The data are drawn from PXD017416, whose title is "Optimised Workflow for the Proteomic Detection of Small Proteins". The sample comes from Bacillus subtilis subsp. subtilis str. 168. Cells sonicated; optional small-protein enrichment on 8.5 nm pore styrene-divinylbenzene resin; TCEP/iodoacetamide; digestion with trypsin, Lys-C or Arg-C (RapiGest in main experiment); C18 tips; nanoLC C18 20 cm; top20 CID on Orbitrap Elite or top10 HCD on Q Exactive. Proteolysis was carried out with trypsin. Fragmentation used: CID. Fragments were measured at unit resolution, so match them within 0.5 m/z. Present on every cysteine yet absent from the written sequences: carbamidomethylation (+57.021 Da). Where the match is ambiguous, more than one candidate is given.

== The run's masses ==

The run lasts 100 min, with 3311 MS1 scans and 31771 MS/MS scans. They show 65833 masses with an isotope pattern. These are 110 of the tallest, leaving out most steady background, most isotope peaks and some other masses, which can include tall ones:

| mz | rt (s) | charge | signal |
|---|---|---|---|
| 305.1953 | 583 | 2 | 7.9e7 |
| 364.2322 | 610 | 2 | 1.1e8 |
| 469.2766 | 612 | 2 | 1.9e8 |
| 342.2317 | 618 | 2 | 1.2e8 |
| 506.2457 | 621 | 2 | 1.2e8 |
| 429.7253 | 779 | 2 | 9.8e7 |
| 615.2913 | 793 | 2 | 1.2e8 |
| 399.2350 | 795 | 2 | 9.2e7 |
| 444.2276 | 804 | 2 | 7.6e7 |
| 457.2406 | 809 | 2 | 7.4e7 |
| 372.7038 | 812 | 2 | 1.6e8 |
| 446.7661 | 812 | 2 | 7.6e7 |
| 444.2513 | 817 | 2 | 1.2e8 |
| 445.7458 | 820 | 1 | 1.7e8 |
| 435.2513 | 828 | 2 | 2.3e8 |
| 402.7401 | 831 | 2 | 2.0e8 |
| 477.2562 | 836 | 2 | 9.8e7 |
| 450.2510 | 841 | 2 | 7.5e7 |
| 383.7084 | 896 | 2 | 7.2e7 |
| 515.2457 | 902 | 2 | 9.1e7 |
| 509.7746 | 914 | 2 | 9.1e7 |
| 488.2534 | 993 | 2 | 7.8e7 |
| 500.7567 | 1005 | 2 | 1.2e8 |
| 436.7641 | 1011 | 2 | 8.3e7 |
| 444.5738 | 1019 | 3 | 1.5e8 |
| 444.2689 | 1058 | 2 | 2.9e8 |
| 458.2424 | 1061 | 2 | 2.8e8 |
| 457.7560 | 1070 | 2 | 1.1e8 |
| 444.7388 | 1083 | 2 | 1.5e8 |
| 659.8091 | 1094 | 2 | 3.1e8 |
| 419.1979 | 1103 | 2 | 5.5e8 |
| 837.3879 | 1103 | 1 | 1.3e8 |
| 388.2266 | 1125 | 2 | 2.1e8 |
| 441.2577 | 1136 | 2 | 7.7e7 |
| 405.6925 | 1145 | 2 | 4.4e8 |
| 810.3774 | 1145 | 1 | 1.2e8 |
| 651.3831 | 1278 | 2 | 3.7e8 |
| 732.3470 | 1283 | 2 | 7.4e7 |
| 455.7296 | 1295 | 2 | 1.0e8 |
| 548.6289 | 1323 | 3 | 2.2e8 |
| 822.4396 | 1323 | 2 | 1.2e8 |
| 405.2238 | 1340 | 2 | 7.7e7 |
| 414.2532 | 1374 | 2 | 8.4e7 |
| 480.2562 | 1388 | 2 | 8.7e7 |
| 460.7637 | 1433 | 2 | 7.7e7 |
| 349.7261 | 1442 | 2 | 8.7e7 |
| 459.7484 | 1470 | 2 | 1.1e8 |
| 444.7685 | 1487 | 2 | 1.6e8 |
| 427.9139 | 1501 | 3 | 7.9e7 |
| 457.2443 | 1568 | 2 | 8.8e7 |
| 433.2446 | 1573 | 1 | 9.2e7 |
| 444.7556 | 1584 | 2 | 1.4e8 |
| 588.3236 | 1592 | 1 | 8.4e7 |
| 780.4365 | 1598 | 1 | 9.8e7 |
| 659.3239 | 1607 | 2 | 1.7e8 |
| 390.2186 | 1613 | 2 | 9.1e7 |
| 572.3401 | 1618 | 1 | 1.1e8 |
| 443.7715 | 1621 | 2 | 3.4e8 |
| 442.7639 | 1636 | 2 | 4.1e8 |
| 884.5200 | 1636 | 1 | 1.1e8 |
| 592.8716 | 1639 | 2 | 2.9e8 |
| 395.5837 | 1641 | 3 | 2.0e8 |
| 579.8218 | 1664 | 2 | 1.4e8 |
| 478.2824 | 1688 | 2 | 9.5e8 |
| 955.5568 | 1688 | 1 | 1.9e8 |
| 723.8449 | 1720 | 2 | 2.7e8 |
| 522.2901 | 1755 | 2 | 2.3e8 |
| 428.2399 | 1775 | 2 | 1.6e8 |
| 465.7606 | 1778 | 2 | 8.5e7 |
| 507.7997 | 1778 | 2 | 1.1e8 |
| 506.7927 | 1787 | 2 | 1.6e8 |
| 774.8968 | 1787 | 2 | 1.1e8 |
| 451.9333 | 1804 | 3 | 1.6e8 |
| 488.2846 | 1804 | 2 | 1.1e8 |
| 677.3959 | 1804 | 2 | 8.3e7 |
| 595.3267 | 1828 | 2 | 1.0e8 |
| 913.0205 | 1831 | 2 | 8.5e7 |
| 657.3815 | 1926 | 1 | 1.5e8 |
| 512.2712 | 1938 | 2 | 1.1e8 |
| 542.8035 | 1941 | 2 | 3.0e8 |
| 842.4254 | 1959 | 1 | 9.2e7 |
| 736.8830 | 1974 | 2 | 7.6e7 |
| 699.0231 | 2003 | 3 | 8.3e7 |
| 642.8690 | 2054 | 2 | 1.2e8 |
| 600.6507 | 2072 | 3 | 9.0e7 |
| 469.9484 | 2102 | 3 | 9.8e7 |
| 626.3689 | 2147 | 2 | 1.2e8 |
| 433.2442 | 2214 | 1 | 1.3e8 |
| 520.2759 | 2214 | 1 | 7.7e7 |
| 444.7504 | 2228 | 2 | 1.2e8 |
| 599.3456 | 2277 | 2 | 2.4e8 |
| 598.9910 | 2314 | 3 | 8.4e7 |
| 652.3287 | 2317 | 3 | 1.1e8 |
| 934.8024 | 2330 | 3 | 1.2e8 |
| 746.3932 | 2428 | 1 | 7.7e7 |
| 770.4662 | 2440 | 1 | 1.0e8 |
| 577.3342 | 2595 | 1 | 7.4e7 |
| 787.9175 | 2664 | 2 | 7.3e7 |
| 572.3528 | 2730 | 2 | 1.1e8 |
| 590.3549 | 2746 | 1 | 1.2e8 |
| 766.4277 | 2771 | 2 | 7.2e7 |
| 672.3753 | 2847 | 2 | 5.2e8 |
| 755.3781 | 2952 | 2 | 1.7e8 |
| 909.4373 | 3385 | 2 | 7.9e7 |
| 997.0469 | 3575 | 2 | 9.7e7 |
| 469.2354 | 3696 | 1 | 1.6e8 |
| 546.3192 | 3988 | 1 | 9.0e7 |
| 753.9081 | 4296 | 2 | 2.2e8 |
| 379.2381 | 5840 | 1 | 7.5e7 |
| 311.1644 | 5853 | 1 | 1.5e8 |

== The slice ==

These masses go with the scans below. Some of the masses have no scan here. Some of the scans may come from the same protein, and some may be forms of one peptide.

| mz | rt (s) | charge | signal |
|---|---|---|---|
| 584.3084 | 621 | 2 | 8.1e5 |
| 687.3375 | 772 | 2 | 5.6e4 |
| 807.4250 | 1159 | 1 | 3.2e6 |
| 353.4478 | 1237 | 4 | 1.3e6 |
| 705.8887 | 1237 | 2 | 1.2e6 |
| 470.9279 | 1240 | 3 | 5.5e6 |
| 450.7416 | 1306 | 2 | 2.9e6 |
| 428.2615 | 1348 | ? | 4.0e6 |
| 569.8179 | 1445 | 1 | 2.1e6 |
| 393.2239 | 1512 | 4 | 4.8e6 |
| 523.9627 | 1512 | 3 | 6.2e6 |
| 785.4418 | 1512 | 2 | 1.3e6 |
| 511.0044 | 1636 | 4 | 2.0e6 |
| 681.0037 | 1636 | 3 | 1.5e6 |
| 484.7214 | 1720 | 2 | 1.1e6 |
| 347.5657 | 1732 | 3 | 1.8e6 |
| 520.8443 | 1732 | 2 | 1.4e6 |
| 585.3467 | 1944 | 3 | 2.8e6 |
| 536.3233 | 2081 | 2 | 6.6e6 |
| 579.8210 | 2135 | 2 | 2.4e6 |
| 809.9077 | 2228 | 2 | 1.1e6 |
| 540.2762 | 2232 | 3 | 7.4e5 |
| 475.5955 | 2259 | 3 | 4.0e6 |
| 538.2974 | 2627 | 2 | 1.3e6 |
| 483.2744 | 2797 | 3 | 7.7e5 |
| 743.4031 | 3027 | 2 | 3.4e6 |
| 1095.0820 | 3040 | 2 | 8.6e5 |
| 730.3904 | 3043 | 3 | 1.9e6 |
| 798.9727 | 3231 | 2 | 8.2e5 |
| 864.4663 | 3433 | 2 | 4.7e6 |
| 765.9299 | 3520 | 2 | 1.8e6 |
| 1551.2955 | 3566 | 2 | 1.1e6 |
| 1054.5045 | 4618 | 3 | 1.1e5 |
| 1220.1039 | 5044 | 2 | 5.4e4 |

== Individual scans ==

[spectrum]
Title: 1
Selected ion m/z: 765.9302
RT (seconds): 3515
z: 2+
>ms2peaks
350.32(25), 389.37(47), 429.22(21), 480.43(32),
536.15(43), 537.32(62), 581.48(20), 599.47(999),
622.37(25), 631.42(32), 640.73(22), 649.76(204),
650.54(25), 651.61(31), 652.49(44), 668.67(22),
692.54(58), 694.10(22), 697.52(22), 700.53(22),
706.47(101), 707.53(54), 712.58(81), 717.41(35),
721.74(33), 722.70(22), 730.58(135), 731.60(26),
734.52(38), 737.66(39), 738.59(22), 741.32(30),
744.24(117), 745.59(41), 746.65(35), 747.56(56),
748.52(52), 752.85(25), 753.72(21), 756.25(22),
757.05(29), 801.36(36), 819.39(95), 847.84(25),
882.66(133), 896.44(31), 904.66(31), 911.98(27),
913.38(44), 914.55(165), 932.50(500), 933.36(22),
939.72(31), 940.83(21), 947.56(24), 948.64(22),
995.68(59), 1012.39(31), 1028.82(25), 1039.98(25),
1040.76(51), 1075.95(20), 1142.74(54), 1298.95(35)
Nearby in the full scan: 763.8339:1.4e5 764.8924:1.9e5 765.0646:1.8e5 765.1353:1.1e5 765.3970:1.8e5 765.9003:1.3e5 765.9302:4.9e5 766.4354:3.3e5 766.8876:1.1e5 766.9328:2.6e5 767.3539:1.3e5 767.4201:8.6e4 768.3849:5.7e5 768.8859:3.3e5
Peak identities: 389.37 y_3, 599.47 y_5, 712.58 y_6, 882.66 y_8, 995.68 y_9, 536.15 b_5, 819.39 b_8, 932.50 b_9, 1142.74 b_11, 1298.95 b_12, 706.47 b_13^2, 581.48 y_5-H2O, 631.42 b_6-H2O, 744.24 b_7-H2O, 801.36 b_8-H2O, 914.55 b_9-H2O, 649.76 b_12^2 or b_6, 933.36 b_9+i
Candidate sequences:
1. FADSDLIGLPIRIT	secure
Protein: Proline--tRNA ligase (proS, O31755)

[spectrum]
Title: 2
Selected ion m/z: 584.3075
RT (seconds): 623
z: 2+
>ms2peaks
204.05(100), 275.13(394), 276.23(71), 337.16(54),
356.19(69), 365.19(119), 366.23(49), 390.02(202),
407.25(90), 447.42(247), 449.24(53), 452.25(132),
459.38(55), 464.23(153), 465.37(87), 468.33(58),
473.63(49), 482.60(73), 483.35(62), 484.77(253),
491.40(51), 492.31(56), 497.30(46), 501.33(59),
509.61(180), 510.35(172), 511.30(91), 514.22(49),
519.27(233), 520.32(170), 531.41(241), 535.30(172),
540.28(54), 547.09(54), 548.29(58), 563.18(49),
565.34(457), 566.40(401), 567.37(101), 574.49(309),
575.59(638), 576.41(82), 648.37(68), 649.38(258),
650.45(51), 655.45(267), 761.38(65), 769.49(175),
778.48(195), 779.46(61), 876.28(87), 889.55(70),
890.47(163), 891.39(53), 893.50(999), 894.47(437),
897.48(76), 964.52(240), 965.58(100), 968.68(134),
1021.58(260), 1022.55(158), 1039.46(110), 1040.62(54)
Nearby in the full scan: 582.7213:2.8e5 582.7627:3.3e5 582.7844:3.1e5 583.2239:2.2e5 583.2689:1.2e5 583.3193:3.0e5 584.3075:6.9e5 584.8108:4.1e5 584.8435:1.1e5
Peak identities: 204.05 y_2, 275.13 y_3, 519.27 y_5, 648.37 y_6, 407.25 b_3, 520.32 b_4, 649.38 b_5, 778.48 b_6, 893.50 b_7, 447.42 b_7^2, 964.52 b_8, 1021.58 b_9, 501.33 y_5-H2O, 497.30 y_9-H2O^2, 492.31 a_4, 575.59 prec-H2O^2, 650.45 b_5+i, 779.46 b_6+i, 894.47 b_7+i, 965.58 b_8+i, 1022.55 b_9+i
Candidate sequences:
1. RLHLEEDAGK	secure
Protein: Aspartyl/glutamyl-tRNA(Asn/Gln) amidotransferase subunit B (gatB, O30509)

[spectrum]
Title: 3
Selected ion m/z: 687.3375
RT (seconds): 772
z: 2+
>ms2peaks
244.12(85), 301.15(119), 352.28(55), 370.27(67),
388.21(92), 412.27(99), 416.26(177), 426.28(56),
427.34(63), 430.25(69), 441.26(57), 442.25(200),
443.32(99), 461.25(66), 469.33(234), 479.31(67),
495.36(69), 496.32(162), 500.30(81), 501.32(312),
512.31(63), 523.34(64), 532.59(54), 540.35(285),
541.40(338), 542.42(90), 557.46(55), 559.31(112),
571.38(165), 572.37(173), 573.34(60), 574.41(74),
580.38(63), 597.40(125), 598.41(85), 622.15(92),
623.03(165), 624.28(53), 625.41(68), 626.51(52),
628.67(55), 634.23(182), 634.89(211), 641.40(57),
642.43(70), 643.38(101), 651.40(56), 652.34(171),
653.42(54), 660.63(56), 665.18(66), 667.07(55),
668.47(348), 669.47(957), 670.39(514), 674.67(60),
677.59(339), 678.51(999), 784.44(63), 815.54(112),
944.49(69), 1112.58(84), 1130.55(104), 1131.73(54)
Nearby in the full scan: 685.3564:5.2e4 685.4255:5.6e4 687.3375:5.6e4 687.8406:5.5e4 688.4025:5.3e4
Peak identities: 244.12 y_2, 572.37 y_6, 815.54 y_8, 944.49 y_9, 623.03 y_11^2, 430.25 b_3, 559.31 b_4, 1130.55 b_10, 412.27 b_3-H2O, 669.47 b_5-H2O, 784.44 b_6-H2O, 1112.58 b_10-H2O, 541.40 y_10^2 or b_4-H2O, 678.51 prec-H2O^2, 573.34 y_6+i, 670.39 b_5-H2O+i, 1131.73 b_10+i
Candidate sequences:
1. EYHEKN(+0.98)GTGLPK	probable
Protein: Threonine synthase (thrC, P04990)

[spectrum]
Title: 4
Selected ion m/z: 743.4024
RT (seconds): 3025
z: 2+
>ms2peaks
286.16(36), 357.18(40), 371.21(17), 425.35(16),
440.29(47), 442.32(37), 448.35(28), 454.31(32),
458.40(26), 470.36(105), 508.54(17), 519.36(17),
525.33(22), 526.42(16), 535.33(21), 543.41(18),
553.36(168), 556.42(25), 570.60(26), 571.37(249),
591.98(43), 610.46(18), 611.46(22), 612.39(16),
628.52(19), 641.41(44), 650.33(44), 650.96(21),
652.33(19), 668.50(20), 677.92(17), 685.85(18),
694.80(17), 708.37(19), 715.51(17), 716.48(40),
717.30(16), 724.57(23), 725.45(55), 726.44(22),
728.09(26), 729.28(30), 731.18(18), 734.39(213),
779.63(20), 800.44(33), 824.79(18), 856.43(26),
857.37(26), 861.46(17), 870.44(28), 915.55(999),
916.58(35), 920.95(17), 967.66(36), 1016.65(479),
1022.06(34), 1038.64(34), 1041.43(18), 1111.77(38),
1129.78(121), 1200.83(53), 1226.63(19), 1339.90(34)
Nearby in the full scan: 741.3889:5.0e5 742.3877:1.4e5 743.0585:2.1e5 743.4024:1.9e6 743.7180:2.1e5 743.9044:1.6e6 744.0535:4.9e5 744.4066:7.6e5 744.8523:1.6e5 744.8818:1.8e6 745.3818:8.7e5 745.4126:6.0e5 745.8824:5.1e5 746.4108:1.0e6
Peak identities: 448.35 y_4, 915.55 y_9, 458.40 y_9^2, 1016.65 y_10, 1129.78 y_11, 1200.83 y_12, 286.16 b_3, 357.18 b_4, 470.36 b_5, 571.37 b_6, 668.50 b_7, 967.66 b_10, 1038.64 b_11, 1339.90 b_14, 800.44 y_8-H2O, 1111.77 y_11-H2O, 553.36 b_6-H2O, 779.63 b_8-H2O, 442.32 a_5, 734.39 prec-H2O^2, 916.58 y_9+i
Candidate sequences:
1. ADVALTPEGLAGMIK	secure
Protein: Aspartyl/glutamyl-tRNA(Asn/Gln) amidotransferase subunit B (gatB, O30509)

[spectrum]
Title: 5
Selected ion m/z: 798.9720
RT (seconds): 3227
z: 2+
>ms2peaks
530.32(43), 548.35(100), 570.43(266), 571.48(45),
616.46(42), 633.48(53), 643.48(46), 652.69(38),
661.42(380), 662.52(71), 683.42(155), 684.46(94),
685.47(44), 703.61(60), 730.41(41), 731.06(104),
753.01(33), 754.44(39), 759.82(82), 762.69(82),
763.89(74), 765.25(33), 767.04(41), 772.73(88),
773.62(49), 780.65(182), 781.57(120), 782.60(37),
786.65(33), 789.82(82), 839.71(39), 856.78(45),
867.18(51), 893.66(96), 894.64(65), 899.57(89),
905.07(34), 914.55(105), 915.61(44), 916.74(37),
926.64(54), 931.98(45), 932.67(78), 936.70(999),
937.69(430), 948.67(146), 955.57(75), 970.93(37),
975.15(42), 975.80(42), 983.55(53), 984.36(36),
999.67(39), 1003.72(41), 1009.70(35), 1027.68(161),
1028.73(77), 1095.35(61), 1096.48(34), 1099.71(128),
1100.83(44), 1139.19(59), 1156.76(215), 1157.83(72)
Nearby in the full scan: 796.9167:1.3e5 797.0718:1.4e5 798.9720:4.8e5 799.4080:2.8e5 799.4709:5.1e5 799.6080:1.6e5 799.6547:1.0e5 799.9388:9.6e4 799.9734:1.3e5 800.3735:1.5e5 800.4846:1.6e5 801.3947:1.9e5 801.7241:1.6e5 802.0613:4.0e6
Peak identities: 570.43 y_5, 683.42 y_6, 936.70 y_9, 1099.71 y_10, 1156.76 y_11, 661.42 b_6, 914.55 b_9, 1027.68 b_10, 643.48 b_6-H2O, 1009.70 b_10-H2O, 633.48 a_6, 999.67 a_10, 571.48 y_5+i, 662.52 b_6+i, 915.61 b_9+i, 937.69 y_9+i, 1028.73 b_10+i, 1100.83 y_10+i, 1157.83 y_11+i
Candidate sequences:
1. VIDLGYPGVLPVLNK	secure
Protein: Aspartyl/glutamyl-tRNA(Asn/Gln) amidotransferase subunit B (gatB, O30509)

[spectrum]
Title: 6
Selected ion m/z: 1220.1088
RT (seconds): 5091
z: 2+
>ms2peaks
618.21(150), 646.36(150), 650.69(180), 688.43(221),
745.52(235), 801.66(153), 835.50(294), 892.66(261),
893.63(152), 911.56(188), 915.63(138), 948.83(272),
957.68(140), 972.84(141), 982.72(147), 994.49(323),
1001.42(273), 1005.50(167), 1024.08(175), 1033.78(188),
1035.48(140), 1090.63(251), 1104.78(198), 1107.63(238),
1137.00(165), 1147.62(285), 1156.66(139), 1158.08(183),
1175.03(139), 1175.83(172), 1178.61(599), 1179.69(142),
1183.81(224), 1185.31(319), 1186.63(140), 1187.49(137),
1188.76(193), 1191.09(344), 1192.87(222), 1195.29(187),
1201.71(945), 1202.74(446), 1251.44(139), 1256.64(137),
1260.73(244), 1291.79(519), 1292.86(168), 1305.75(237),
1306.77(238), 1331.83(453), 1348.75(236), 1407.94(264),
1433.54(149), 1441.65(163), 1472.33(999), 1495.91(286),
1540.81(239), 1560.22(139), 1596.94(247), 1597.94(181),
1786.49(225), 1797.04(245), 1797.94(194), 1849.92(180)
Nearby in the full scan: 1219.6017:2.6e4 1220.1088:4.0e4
Peak identities: 994.49 y_9, 1107.63 y_10, 1178.61 y_11, 1291.79 y_12, 646.36 y_12^2, 1147.62 b_11, 1260.73 b_12, 1331.83 b_13, 1179.69 y_11+i, 1292.86 y_12+i
Candidate sequences:
1. LAQAVMYGAEIIAIDGNFDDALK selected as M+1	uncertain
Protein: Threonine synthase (thrC, P04990), if the peptide is right

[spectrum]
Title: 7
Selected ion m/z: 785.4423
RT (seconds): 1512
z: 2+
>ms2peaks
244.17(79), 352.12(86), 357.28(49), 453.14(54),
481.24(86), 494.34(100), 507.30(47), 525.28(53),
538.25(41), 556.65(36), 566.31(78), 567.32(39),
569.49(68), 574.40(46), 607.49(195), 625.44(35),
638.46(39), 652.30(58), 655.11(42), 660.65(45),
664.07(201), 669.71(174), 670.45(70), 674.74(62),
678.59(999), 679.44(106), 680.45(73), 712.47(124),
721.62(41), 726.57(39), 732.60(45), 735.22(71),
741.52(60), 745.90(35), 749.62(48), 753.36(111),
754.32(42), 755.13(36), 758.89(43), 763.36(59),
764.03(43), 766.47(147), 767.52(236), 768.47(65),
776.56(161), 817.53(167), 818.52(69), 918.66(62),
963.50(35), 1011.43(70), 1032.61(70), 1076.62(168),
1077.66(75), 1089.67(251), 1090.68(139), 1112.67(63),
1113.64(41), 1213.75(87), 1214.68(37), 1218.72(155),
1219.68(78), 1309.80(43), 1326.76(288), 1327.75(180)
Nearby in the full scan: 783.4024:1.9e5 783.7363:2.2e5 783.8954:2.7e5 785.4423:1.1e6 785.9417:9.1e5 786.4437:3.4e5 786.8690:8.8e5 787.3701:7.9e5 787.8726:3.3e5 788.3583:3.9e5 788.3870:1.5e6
Peak identities: 244.17 y_2, 357.28 y_3, 494.34 y_4, 607.49 y_5, 817.53 y_7, 918.66 y_8, 1032.61 y_9, 1089.67 y_10, 1218.72 y_11, 678.59 y_12^2, 352.12 b_3, 481.24 b_4, 538.25 b_5, 652.30 b_6, 753.36 b_7, 963.50 b_9, 1076.62 b_10, 1213.75 b_11, 1326.76 b_12, 664.07 b_12^2, 712.47 b_13^2, 1309.80 b_12-NH3, 776.56 prec-H2O^2, 754.32 b_7+i, 818.52 y_7+i, 1077.66 b_10+i, 1090.68 y_10+i, 1214.68 b_11+i, 1219.68 y_11+i, 1327.75 b_12+i
Candidate sequences:
1. TLHEGNTPLIHLPK	secure
Protein: Threonine synthase (thrC, P04990)

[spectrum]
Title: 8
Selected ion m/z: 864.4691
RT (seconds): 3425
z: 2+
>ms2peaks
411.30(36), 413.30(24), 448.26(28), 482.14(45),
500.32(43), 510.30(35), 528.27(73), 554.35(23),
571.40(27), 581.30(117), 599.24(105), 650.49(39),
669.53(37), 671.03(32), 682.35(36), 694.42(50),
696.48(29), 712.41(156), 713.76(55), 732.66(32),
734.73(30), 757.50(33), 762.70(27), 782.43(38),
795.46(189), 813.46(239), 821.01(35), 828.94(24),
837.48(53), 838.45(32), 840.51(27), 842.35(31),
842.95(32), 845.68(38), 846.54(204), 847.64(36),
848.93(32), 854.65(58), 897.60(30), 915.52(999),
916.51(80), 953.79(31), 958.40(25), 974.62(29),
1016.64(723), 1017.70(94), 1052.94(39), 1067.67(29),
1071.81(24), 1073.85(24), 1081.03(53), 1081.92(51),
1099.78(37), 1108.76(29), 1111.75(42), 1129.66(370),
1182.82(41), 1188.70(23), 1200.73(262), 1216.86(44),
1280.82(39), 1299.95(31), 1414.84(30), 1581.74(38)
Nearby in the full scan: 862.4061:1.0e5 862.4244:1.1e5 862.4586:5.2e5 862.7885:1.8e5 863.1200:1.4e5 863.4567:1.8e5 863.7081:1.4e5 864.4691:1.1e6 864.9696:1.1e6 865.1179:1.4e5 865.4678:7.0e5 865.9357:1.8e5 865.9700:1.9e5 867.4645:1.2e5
Against scan 4, the neutral mass is about 242.13 Da heavier. The peaks in common include that scan's y_4, y_9, y_10, y_11 and y_12. Shifted by that mass: scan 4's b_3 to 528.27 (b_5 here), b_4 to 599.24 (b_6 here), b_5 to 712.41 (b_7 here), b_6 to 813.46 (b_8 here), b_11 to 1280.82 (b_13 here).
Peak identities: 448.26 y_4, 915.52 y_9, 1016.64 y_10, 1129.66 y_11, 1200.73 y_12, 650.49 y_13^2, 1414.84 y_14, 528.27 b_5, 599.24 b_6, 712.41 b_7, 813.46 b_8, 1280.82 b_13, 1581.74 b_16, 897.60 y_9-H2O, 411.30 b_4-H2O, 510.30 b_5-H2O, 581.30 b_6-H2O, 694.42 b_7-H2O, 795.46 b_8-H2O, 500.32 a_5, 571.40 a_6, 916.51 y_9+i, 1017.70 y_10+i
Candidate sequences:
1. ELADVALTPEGLAGMIK	secure
Protein: Aspartyl/glutamyl-tRNA(Asn/Gln) amidotransferase subunit B (gatB, O30509)

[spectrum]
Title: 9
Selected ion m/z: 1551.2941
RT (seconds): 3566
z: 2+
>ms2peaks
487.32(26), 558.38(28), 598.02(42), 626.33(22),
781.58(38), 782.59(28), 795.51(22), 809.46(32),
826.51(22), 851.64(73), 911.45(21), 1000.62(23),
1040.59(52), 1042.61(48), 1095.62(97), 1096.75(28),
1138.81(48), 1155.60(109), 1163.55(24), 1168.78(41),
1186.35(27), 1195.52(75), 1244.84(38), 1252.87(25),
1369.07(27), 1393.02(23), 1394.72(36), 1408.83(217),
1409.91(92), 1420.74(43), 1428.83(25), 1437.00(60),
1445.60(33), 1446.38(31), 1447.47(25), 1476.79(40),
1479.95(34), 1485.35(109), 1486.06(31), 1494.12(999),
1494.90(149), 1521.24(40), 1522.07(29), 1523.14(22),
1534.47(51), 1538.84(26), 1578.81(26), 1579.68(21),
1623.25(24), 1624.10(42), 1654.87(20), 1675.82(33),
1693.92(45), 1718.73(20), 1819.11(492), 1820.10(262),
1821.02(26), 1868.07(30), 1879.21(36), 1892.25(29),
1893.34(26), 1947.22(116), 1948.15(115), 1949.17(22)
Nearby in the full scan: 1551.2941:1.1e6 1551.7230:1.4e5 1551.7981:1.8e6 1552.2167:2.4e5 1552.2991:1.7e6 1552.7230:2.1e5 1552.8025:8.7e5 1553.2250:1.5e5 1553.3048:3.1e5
Peak identities: 851.64 y_7, 1095.62 y_9, 1408.83 y_12, 1819.11 y_16, 1947.22 y_17, 1195.52 y_21^2, 1252.87 y_22^2, 1445.60 y_26^2, 1494.12 y_27^2, 826.51 b_8, 1042.61 b_10, 1155.60 b_11, 1479.95 b_14, 1693.92 b_16, 1892.25 b_18, 809.46 b_8-NH3, 1096.75 y_9+i, 1409.91 y_12+i, 1820.10 y_16+i, 1893.34 b_18+i, 1948.15 y_17+i
Candidate sequences:
1. DPNTAVDISEIKPVTLPTDEDSILEYVK	secure
Protein: Threonine synthase (thrC, P04990)

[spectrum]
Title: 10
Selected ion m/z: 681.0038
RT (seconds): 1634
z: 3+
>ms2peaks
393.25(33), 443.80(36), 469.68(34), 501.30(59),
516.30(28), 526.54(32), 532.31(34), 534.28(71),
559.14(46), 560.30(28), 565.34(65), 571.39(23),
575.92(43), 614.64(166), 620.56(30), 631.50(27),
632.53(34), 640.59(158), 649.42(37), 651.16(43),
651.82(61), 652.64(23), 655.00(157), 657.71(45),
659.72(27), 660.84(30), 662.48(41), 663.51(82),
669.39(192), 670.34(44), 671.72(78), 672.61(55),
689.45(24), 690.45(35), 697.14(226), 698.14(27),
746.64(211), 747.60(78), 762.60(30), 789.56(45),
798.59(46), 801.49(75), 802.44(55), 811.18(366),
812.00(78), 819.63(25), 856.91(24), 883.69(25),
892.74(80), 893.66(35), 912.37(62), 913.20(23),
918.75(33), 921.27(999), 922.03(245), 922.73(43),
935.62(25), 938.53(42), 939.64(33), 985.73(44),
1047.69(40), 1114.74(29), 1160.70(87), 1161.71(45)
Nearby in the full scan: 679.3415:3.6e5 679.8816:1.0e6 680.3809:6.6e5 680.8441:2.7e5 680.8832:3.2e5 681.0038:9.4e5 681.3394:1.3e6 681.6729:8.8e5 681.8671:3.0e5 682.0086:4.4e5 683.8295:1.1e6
Peak identities: 501.30 y_9^2, 640.59 y_11^2, 697.14 y_12^2, 746.64 y_13^2, 811.18 y_14^2, 892.74 y_15^2, 921.27 y_16^2, 614.64 y_16^3, 649.42 b_6
Candidate sequences:
1. AEGYEVLYDDRAERAGVK	secure
Protein: Proline--tRNA ligase (proS, O31755)

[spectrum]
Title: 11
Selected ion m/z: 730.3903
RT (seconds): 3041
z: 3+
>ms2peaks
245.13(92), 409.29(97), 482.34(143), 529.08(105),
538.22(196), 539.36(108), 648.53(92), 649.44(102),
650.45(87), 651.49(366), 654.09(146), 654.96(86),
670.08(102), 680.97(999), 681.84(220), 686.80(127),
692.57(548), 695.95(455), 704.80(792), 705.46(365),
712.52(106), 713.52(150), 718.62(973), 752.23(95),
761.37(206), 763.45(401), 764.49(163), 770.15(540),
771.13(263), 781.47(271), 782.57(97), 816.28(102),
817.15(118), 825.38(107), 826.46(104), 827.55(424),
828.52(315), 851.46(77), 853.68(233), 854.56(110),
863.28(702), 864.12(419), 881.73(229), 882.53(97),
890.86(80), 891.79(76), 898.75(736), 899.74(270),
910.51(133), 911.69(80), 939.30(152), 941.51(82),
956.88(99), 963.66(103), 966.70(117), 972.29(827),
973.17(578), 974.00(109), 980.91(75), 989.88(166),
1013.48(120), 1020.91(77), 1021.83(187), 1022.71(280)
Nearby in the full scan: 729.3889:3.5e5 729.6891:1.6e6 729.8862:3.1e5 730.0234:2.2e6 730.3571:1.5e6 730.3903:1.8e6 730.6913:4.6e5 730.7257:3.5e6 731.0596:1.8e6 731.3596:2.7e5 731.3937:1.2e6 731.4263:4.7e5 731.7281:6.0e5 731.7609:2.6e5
Peak identities: 409.29 y_3, 538.22 y_4, 651.49 y_5, 851.46 y_7, 966.70 y_8, 704.80 y_12^2, 781.47 b_7, 670.08 b_12^2, 713.52 b_13^2, 770.15 b_14^2, 890.86 b_16^2, 972.29 b_17^2, 763.45 b_7-H2O, 963.66 b_17-H2O^2, 782.57 b_7+i
Candidate sequences:
1. EIKPVTLPTDEDSILEYVK	secure
Protein: Threonine synthase (thrC, P04990)

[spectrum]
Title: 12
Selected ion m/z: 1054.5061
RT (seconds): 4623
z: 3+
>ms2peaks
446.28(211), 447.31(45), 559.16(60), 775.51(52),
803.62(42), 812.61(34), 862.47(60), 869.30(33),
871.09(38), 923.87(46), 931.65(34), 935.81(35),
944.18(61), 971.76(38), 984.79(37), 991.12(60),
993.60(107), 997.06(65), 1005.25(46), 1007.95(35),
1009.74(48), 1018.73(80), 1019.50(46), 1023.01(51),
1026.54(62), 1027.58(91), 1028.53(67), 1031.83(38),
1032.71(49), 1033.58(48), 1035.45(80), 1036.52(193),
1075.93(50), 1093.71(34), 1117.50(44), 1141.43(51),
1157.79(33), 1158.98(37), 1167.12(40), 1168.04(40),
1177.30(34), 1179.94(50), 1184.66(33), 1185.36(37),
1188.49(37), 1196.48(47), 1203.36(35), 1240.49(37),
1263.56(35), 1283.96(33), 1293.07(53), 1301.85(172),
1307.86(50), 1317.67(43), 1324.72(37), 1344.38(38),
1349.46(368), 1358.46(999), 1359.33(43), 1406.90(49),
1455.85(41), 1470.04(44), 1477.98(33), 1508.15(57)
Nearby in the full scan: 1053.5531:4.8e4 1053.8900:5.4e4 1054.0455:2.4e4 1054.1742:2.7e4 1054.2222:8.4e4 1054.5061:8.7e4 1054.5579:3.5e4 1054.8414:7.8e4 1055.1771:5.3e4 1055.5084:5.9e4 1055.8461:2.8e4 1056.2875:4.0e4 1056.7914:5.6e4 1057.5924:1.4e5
Peak identities: 446.28 y_4, 775.51 y_7, 862.47 y_8, 993.60 y_9, 1307.86 y_12, 1477.98 y_14, 984.79 b_18^2, 1035.45 b_19^2, 1301.85 b_24^2, 1358.46 b_25^2, 1349.46 b_25-H2O^2, 447.31 y_4+i
Candidate sequences:
1. ADSEDFSFVRDTVITAVNTVMSSEIPSDK selected as M+1	probable
Protein: Cyclic-di-AMP phosphodiesterase PgpH (pgpH, P46344)

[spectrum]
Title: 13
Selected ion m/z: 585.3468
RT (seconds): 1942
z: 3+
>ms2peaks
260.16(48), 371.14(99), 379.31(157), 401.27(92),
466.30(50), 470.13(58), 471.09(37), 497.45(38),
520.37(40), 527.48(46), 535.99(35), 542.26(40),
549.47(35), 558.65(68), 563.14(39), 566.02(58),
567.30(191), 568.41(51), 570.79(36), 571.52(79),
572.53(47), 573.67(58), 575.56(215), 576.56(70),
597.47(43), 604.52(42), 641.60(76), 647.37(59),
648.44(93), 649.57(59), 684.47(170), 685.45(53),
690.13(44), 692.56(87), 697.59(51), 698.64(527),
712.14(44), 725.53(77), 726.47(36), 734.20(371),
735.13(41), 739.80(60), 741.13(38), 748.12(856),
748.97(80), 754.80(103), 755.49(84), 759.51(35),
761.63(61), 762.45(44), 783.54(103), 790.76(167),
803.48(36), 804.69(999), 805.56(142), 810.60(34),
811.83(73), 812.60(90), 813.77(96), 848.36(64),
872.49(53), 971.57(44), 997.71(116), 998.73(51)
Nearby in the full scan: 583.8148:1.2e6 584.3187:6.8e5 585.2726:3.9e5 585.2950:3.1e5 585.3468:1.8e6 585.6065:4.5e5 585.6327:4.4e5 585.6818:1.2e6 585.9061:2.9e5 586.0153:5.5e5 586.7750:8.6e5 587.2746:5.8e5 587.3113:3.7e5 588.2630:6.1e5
Peak identities: 260.16 y_2, 872.49 y_7, 971.57 y_8, 535.99 y_9^2, 692.56 y_12^2, 371.14 b_3, 571.52 b_5, 684.47 b_6, 783.54 b_7, 997.71 b_9, 641.60 b_11^2, 698.64 b_12^2, 748.12 b_13^2, 804.69 b_14^2, 790.76 y_14-H2O^2, 685.45 b_6+i, 998.73 b_9+i
Candidate sequences:
1. RVDSLLVVDRQNVLK	secure
Protein: Glycine betaine/carnitine/choline transport ATP-binding protein OpuCA (opuCA, O34992)

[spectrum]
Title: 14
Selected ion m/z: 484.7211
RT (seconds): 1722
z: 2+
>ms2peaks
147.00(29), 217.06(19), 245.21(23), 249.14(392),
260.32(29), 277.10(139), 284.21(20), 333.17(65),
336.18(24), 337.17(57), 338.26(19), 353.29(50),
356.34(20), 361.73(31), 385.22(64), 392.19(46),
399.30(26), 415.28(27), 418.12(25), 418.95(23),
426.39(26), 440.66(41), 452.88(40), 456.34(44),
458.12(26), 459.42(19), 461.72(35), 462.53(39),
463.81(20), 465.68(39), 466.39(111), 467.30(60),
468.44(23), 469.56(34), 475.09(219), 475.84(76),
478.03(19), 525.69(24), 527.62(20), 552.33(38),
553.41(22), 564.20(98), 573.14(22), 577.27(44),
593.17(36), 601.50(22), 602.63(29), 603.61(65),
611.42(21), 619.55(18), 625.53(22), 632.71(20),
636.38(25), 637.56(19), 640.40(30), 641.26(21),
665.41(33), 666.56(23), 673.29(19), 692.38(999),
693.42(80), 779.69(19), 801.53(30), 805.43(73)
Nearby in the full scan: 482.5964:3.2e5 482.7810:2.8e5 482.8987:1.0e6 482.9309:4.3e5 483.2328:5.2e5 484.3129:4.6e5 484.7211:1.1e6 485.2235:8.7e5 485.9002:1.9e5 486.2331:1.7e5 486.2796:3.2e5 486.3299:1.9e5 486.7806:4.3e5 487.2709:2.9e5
Peak identities: 147.00 y_1, 333.17 y_2, 577.27 y_4, 692.38 y_5, 805.43 y_6, 277.10 b_2, 392.19 b_3, 636.38 b_5, 249.14 a_2, 693.42 y_5+i
Candidate sequences:
1. YIDDEWK	secure
Protein: Aspartyl/glutamyl-tRNA(Asn/Gln) amidotransferase subunit B (gatB, O30509)

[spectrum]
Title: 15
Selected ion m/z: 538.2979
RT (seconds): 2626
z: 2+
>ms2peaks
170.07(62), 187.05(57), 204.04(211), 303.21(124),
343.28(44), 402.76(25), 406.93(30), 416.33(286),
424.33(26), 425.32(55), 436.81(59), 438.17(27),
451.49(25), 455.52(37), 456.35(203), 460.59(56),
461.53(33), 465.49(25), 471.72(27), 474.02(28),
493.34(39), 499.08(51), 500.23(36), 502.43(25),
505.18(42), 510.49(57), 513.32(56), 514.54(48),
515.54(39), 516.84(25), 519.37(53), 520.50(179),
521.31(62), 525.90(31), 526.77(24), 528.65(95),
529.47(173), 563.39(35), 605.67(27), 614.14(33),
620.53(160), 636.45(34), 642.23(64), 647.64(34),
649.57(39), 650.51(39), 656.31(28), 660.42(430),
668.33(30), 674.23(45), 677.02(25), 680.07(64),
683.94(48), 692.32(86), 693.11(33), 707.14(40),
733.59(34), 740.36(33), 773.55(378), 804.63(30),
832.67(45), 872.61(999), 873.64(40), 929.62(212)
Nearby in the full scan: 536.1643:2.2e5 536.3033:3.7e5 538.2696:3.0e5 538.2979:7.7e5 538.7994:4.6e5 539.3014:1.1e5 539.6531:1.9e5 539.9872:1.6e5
Peak identities: 204.04 y_2, 303.21 y_3, 416.33 y_4, 563.39 y_5, 620.53 y_6, 733.59 y_7, 804.63 y_8, 343.28 b_3, 456.35 b_4, 513.32 b_5, 660.42 b_6, 773.55 b_7, 872.61 b_8, 929.62 b_9, 529.47 prec-H2O^2, 873.64 b_8+i
Candidate sequences:
1. DRAIGFLVGQ	secure
Protein: Aspartyl/glutamyl-tRNA(Asn/Gln) amidotransferase subunit B (gatB, O30509)

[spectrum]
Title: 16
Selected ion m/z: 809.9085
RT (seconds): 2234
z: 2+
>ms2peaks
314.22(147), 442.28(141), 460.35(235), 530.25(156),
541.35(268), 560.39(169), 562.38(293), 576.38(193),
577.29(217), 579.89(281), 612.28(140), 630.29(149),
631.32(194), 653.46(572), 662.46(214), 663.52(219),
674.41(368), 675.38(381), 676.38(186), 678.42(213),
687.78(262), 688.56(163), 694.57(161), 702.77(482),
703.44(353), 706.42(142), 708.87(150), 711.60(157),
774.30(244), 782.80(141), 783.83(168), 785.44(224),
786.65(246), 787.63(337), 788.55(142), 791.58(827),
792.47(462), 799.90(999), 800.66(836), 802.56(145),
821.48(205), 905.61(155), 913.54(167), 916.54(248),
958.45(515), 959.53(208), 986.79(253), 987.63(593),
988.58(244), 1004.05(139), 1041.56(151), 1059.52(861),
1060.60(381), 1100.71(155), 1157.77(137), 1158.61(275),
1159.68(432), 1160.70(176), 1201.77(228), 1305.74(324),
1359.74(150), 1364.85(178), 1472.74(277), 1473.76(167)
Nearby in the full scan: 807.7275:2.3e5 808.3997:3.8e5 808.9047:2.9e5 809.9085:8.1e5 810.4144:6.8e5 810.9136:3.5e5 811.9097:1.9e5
Peak identities: 460.35 y_4, 706.42 y_6, 821.48 y_7, 958.45 y_8, 1059.52 y_9, 530.25 y_9^2, 1158.61 y_10, 579.89 y_10^2, 1305.74 y_11, 653.46 y_11^2, 702.77 y_12^2, 314.22 b_3, 560.39 b_5, 913.54 b_8, 1159.68 b_10, 1359.74 b_12, 1472.74 b_13, 442.28 y_4-H2O, 1041.56 y_9-H2O, 959.53 y_8+i, 1060.60 y_9+i, 1160.70 b_10+i, 1473.76 b_13+i
Candidate sequences:
1. TIVFVTHDMDEAIK	secure
Protein: Glycine betaine/carnitine/choline transport ATP-binding protein OpuCA (opuCA, O34992) (or a close relative)

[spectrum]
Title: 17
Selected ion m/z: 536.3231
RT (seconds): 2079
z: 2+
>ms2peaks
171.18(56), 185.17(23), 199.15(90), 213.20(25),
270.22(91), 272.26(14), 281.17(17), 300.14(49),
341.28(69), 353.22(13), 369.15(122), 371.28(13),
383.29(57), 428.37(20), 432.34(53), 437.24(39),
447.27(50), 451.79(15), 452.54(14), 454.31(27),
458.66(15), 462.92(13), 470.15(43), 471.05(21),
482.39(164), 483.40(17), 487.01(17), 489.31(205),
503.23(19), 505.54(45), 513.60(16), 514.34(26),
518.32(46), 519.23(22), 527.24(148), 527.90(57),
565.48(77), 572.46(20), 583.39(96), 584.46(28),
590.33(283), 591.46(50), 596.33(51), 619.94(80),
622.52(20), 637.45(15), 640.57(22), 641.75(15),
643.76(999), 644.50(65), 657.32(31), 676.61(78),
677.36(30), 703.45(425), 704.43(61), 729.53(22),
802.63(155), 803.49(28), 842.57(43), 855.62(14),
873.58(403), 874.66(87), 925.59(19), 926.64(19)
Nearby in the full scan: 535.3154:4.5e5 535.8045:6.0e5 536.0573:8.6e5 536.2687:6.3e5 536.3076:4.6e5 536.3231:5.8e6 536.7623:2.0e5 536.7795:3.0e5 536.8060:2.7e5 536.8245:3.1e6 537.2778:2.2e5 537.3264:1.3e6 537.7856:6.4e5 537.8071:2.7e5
Peak identities: 432.34 y_4, 489.31 y_5, 590.33 y_6, 703.45 y_7, 802.63 y_8, 873.58 y_9, 199.15 b_2, 270.22 b_3, 369.15 b_4, 482.39 b_5, 583.39 b_6, 640.57 b_7, 925.59 b_10, 300.14 y_3-NH3, 565.48 b_6-H2O, 622.52 b_7-H2O, 171.18 a_2, 341.28 a_4, 527.24 prec-H2O^2, 483.40 b_5+i, 584.46 b_6+i, 591.46 y_6+i, 704.43 y_7+i, 803.49 y_8+i, 874.66 y_9+i
Candidate sequences:
1. VVAVLTGN(+0.98)GLK	probable
Protein: Threonine synthase (thrC, P04990)

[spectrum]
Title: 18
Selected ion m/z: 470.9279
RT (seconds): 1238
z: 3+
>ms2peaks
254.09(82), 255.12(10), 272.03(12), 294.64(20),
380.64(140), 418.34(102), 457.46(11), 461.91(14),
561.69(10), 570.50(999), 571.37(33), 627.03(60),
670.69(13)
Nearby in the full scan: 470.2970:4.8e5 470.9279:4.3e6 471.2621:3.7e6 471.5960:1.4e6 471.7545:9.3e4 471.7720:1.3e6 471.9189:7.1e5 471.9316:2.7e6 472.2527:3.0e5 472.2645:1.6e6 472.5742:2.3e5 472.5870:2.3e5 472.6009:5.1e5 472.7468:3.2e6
Peak identities: 294.64 y_4^2, 570.50 y_9^2, 380.64 y_9^3, 627.03 y_10^2, 418.34 y_10^3, 254.09 b_3-H2O
Candidate sequences:
1. ASIPELPDERRK	probable
Protein: Aspartyl/glutamyl-tRNA(Asn/Gln) amidotransferase subunit B (gatB, O30509)

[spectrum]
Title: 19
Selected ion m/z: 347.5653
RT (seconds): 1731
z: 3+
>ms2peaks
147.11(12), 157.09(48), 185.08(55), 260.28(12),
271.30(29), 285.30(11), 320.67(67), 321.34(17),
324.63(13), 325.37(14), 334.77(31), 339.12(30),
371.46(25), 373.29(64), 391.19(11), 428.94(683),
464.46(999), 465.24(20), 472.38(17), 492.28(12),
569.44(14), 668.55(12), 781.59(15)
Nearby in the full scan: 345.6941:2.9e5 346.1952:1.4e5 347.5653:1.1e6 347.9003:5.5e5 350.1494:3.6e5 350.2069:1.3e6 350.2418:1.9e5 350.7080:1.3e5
Peak identities: 260.28 y_2, 373.29 y_3, 472.38 y_4, 371.46 y_6^2, 428.94 y_7^2, 464.46 y_8^2, 185.08 b_2, 569.44 b_5, 668.55 b_6, 334.77 b_6^2, 781.59 b_7, 157.09 a_2
Candidate sequences:
1. LADRIVILK	secure
Protein: Glycine betaine/carnitine/choline transport ATP-binding protein OpuCA (opuCA, O34992) (or a close relative)

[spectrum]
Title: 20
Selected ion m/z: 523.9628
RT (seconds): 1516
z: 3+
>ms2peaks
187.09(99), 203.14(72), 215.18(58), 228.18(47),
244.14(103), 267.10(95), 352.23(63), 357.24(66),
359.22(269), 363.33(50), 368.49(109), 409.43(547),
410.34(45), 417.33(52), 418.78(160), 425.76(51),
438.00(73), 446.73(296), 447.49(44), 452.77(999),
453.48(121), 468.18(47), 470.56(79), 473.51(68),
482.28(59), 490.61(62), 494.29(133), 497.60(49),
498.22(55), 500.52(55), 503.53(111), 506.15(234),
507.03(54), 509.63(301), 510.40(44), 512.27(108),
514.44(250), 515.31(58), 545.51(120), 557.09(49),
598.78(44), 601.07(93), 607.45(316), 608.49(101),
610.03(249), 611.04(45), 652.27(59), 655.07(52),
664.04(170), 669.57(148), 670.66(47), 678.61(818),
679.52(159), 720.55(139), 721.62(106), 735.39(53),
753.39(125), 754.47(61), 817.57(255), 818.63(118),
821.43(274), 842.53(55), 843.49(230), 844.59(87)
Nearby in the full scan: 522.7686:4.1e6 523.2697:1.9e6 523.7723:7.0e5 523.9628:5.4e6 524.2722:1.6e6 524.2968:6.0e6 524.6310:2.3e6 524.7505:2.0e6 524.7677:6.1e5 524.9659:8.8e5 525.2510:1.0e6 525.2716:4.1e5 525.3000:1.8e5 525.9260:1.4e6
The same neutral mass as scan 7, at another charge and at about the same time. Shared peaks include that scan's b_7, b_12^2, y_2, y_3, y_4, y_5, y_7 and y_12^2.
Peak identities: 244.14 y_2, 357.24 y_3, 494.29 y_4, 607.45 y_5, 720.55 y_6, 817.57 y_7, 409.43 y_7^2, 545.51 y_10^2, 610.03 y_11^2, 678.61 y_12^2, 452.77 y_12^3, 215.18 b_2, 352.23 b_3, 652.27 b_6, 753.39 b_7, 425.76 b_8^2, 482.28 b_9^2, 664.04 b_12^2, 601.07 y_11-H2O^2, 669.57 y_12-H2O^2, 187.09 a_2, 608.49 y_5+i, 754.47 b_7+i, 818.63 y_7+i
Candidate sequences:
1. TLHEGNTPLIHLPK	secure
Protein: Threonine synthase (thrC, P04990)

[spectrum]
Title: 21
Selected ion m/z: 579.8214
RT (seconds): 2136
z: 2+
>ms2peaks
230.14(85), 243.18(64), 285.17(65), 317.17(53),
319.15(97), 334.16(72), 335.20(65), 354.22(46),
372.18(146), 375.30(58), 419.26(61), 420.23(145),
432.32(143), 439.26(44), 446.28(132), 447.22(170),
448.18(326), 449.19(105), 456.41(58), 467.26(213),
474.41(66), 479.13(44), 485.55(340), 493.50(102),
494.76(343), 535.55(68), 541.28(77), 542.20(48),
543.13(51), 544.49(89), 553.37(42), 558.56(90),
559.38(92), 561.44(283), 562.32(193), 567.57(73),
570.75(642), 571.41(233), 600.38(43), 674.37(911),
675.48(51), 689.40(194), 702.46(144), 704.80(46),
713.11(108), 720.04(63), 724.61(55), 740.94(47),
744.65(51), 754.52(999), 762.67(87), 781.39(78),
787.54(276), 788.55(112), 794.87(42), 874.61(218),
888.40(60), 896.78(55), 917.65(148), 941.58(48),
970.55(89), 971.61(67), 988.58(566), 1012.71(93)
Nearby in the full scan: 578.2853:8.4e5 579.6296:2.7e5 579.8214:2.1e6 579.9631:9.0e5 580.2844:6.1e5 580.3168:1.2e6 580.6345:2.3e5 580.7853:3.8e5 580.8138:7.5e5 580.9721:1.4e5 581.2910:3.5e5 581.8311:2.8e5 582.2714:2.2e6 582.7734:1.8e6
Peak identities: 446.28 y_4, 559.38 y_5, 674.37 y_6, 787.54 y_7, 874.61 y_8, 988.58 y_9, 494.76 y_9^2, 544.49 y_10^2, 285.17 b_3, 372.18 b_4, 600.38 b_6, 941.58 b_9, 1012.71 b_10, 541.28 y_5-H2O, 970.55 y_9-H2O, 354.22 b_4-H2O, 467.26 b_5-H2O, 570.75 prec-H2O^2, 675.48 y_6+i, 788.55 y_7+i
Candidate sequences:
1. AVNSIDLDIAK	secure
Protein: Glycine betaine/carnitine/choline transport ATP-binding protein OpuCA (opuCA, O34992)

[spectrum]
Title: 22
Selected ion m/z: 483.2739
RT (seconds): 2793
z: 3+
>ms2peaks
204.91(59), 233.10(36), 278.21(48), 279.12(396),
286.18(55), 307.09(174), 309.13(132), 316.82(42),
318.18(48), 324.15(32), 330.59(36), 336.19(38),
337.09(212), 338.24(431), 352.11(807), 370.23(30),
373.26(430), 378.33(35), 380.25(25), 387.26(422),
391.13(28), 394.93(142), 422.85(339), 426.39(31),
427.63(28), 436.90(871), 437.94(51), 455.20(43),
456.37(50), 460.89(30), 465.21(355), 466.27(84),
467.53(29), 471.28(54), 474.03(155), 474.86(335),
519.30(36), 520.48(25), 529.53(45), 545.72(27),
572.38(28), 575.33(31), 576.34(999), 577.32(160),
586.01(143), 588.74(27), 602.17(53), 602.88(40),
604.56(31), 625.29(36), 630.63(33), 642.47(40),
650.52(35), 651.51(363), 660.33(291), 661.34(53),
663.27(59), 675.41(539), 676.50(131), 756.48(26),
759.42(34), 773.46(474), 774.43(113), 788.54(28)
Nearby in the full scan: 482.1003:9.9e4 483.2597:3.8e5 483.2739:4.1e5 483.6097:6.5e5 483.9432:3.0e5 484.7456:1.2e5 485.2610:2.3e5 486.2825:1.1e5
Compared with scan 15, this peptide measures about 372.22 Da heavier. Shared peaks include scan 15's b_6 and b_7. Shifted by that mass: scan 15's y_2 to 576.34 (y_5 here), y_3 to 675.41 (y_6 here), y_4 to 788.54 (y_7 here).
Peak identities: 278.21 y_2, 391.13 y_3, 519.30 y_4, 576.34 y_5, 675.41 y_6, 338.24 y_6^2, 788.54 y_7, 394.93 y_7^2, 660.33 b_6, 773.46 b_7, 387.26 b_7^2, 436.90 b_8^2, 465.21 b_9^2, 586.01 b_11^2, 651.51 b_12^2, 373.26 y_3-H2O, 577.32 y_5+i, 661.34 b_6+i, 676.50 y_6+i, 774.43 b_7+i
Candidate sequences:
1. DRAIGFLVGQIMK	secure
Protein: Aspartyl/glutamyl-tRNA(Asn/Gln) amidotransferase subunit B (gatB, O30509)

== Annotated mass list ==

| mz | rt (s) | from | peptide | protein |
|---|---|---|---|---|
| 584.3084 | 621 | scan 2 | RLHLEEDAGK | gatB |
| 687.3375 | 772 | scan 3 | EYHEKN(+0.98)GTGLPK | thrC |
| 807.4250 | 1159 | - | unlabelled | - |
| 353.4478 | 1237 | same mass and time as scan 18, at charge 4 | ASIPELPDERRK | gatB |
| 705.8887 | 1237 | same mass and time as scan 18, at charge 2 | ASIPELPDERRK | gatB |
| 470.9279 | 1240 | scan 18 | ASIPELPDERRK | gatB |
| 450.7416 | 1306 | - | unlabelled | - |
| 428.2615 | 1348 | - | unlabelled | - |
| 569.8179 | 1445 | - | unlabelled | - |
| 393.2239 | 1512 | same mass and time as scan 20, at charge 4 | TLHEGNTPLIHLPK | thrC |
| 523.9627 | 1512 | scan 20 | TLHEGNTPLIHLPK | thrC |
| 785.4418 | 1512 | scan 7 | TLHEGNTPLIHLPK | thrC |
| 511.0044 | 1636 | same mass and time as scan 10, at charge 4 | AEGYEVLYDDRAERAGVK | proS |
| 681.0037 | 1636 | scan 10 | AEGYEVLYDDRAERAGVK | proS |
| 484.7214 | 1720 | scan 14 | YIDDEWK | gatB |
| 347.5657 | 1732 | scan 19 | LADRIVILK | opuCA (or a close relative) |
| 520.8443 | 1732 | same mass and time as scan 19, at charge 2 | LADRIVILK | opuCA (or a close relative) |
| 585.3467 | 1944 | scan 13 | RVDSLLVVDRQNVLK | opuCA |
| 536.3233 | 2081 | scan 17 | VVAVLTGN(+0.98)GLK | thrC |
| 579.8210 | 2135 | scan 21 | AVNSIDLDIAK | opuCA |
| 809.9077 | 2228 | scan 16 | TIVFVTHDMDEAIK | opuCA (or a close relative) |
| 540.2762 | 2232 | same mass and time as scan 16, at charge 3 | TIVFVTHDMDEAIK | opuCA (or a close relative) |
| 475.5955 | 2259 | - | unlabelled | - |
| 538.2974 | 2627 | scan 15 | DRAIGFLVGQ | gatB |
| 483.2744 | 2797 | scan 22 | DRAIGFLVGQIMK | gatB |
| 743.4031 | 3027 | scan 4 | ADVALTPEGLAGMIK | gatB |
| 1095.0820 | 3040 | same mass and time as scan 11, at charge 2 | EIKPVTLPTDEDSILEYVK | thrC |
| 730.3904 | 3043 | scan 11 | EIKPVTLPTDEDSILEYVK | thrC |
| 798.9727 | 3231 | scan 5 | VIDLGYPGVLPVLNK | gatB |
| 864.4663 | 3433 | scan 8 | ELADVALTPEGLAGMIK | gatB |
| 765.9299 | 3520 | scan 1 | FADSDLIGLPIRIT | proS |
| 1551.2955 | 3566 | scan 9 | DPNTAVDISEIKPVTLPTDEDSILEYVK | thrC |
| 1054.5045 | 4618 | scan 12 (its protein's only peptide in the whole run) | ADSEDFSFVRDTVITAVNTVMSSEIPSDK selected as M+1 | pgpH (rests on one peptide) |
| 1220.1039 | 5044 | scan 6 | LAQAVMYGAEIIAIDGNFDDALK selected as M+1 (only a guess) | thrC, if the peptide is right |

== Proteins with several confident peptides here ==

- Scans 1 and 10: 2 peptides of Proline--tRNA ligase (proS, O31755). These scans cover residues 498-529 of its 564 residues.
- Scans 2, 4, 5, 8, 14, 15, 18 and 22: 8 peptides of Aspartyl/glutamyl-tRNA(Asn/Gln) amidotransferase subunit B (gatB, O30509). These scans cover residues 39-53, 120-129, 280-286, 291-302, 359-375 and 442-454 of its 476 residues.
- Scans 3, 7, 9, 11, 17 and 20: 5 peptides of Threonine synthase (thrC, P04990). These scans cover residues 23-36, 199-210 and 309-347 of its 352 residues. Scan 6 may belong here too.
- Scans 13, 16, 19 and 21: 4 peptides of Glycine betaine/carnitine/choline transport ATP-binding protein OpuCA (opuCA, O34992). These scans cover residues 17-27, 188-210 and 279-293 of its 380 residues. 2 of the peptides could also come from a close relative.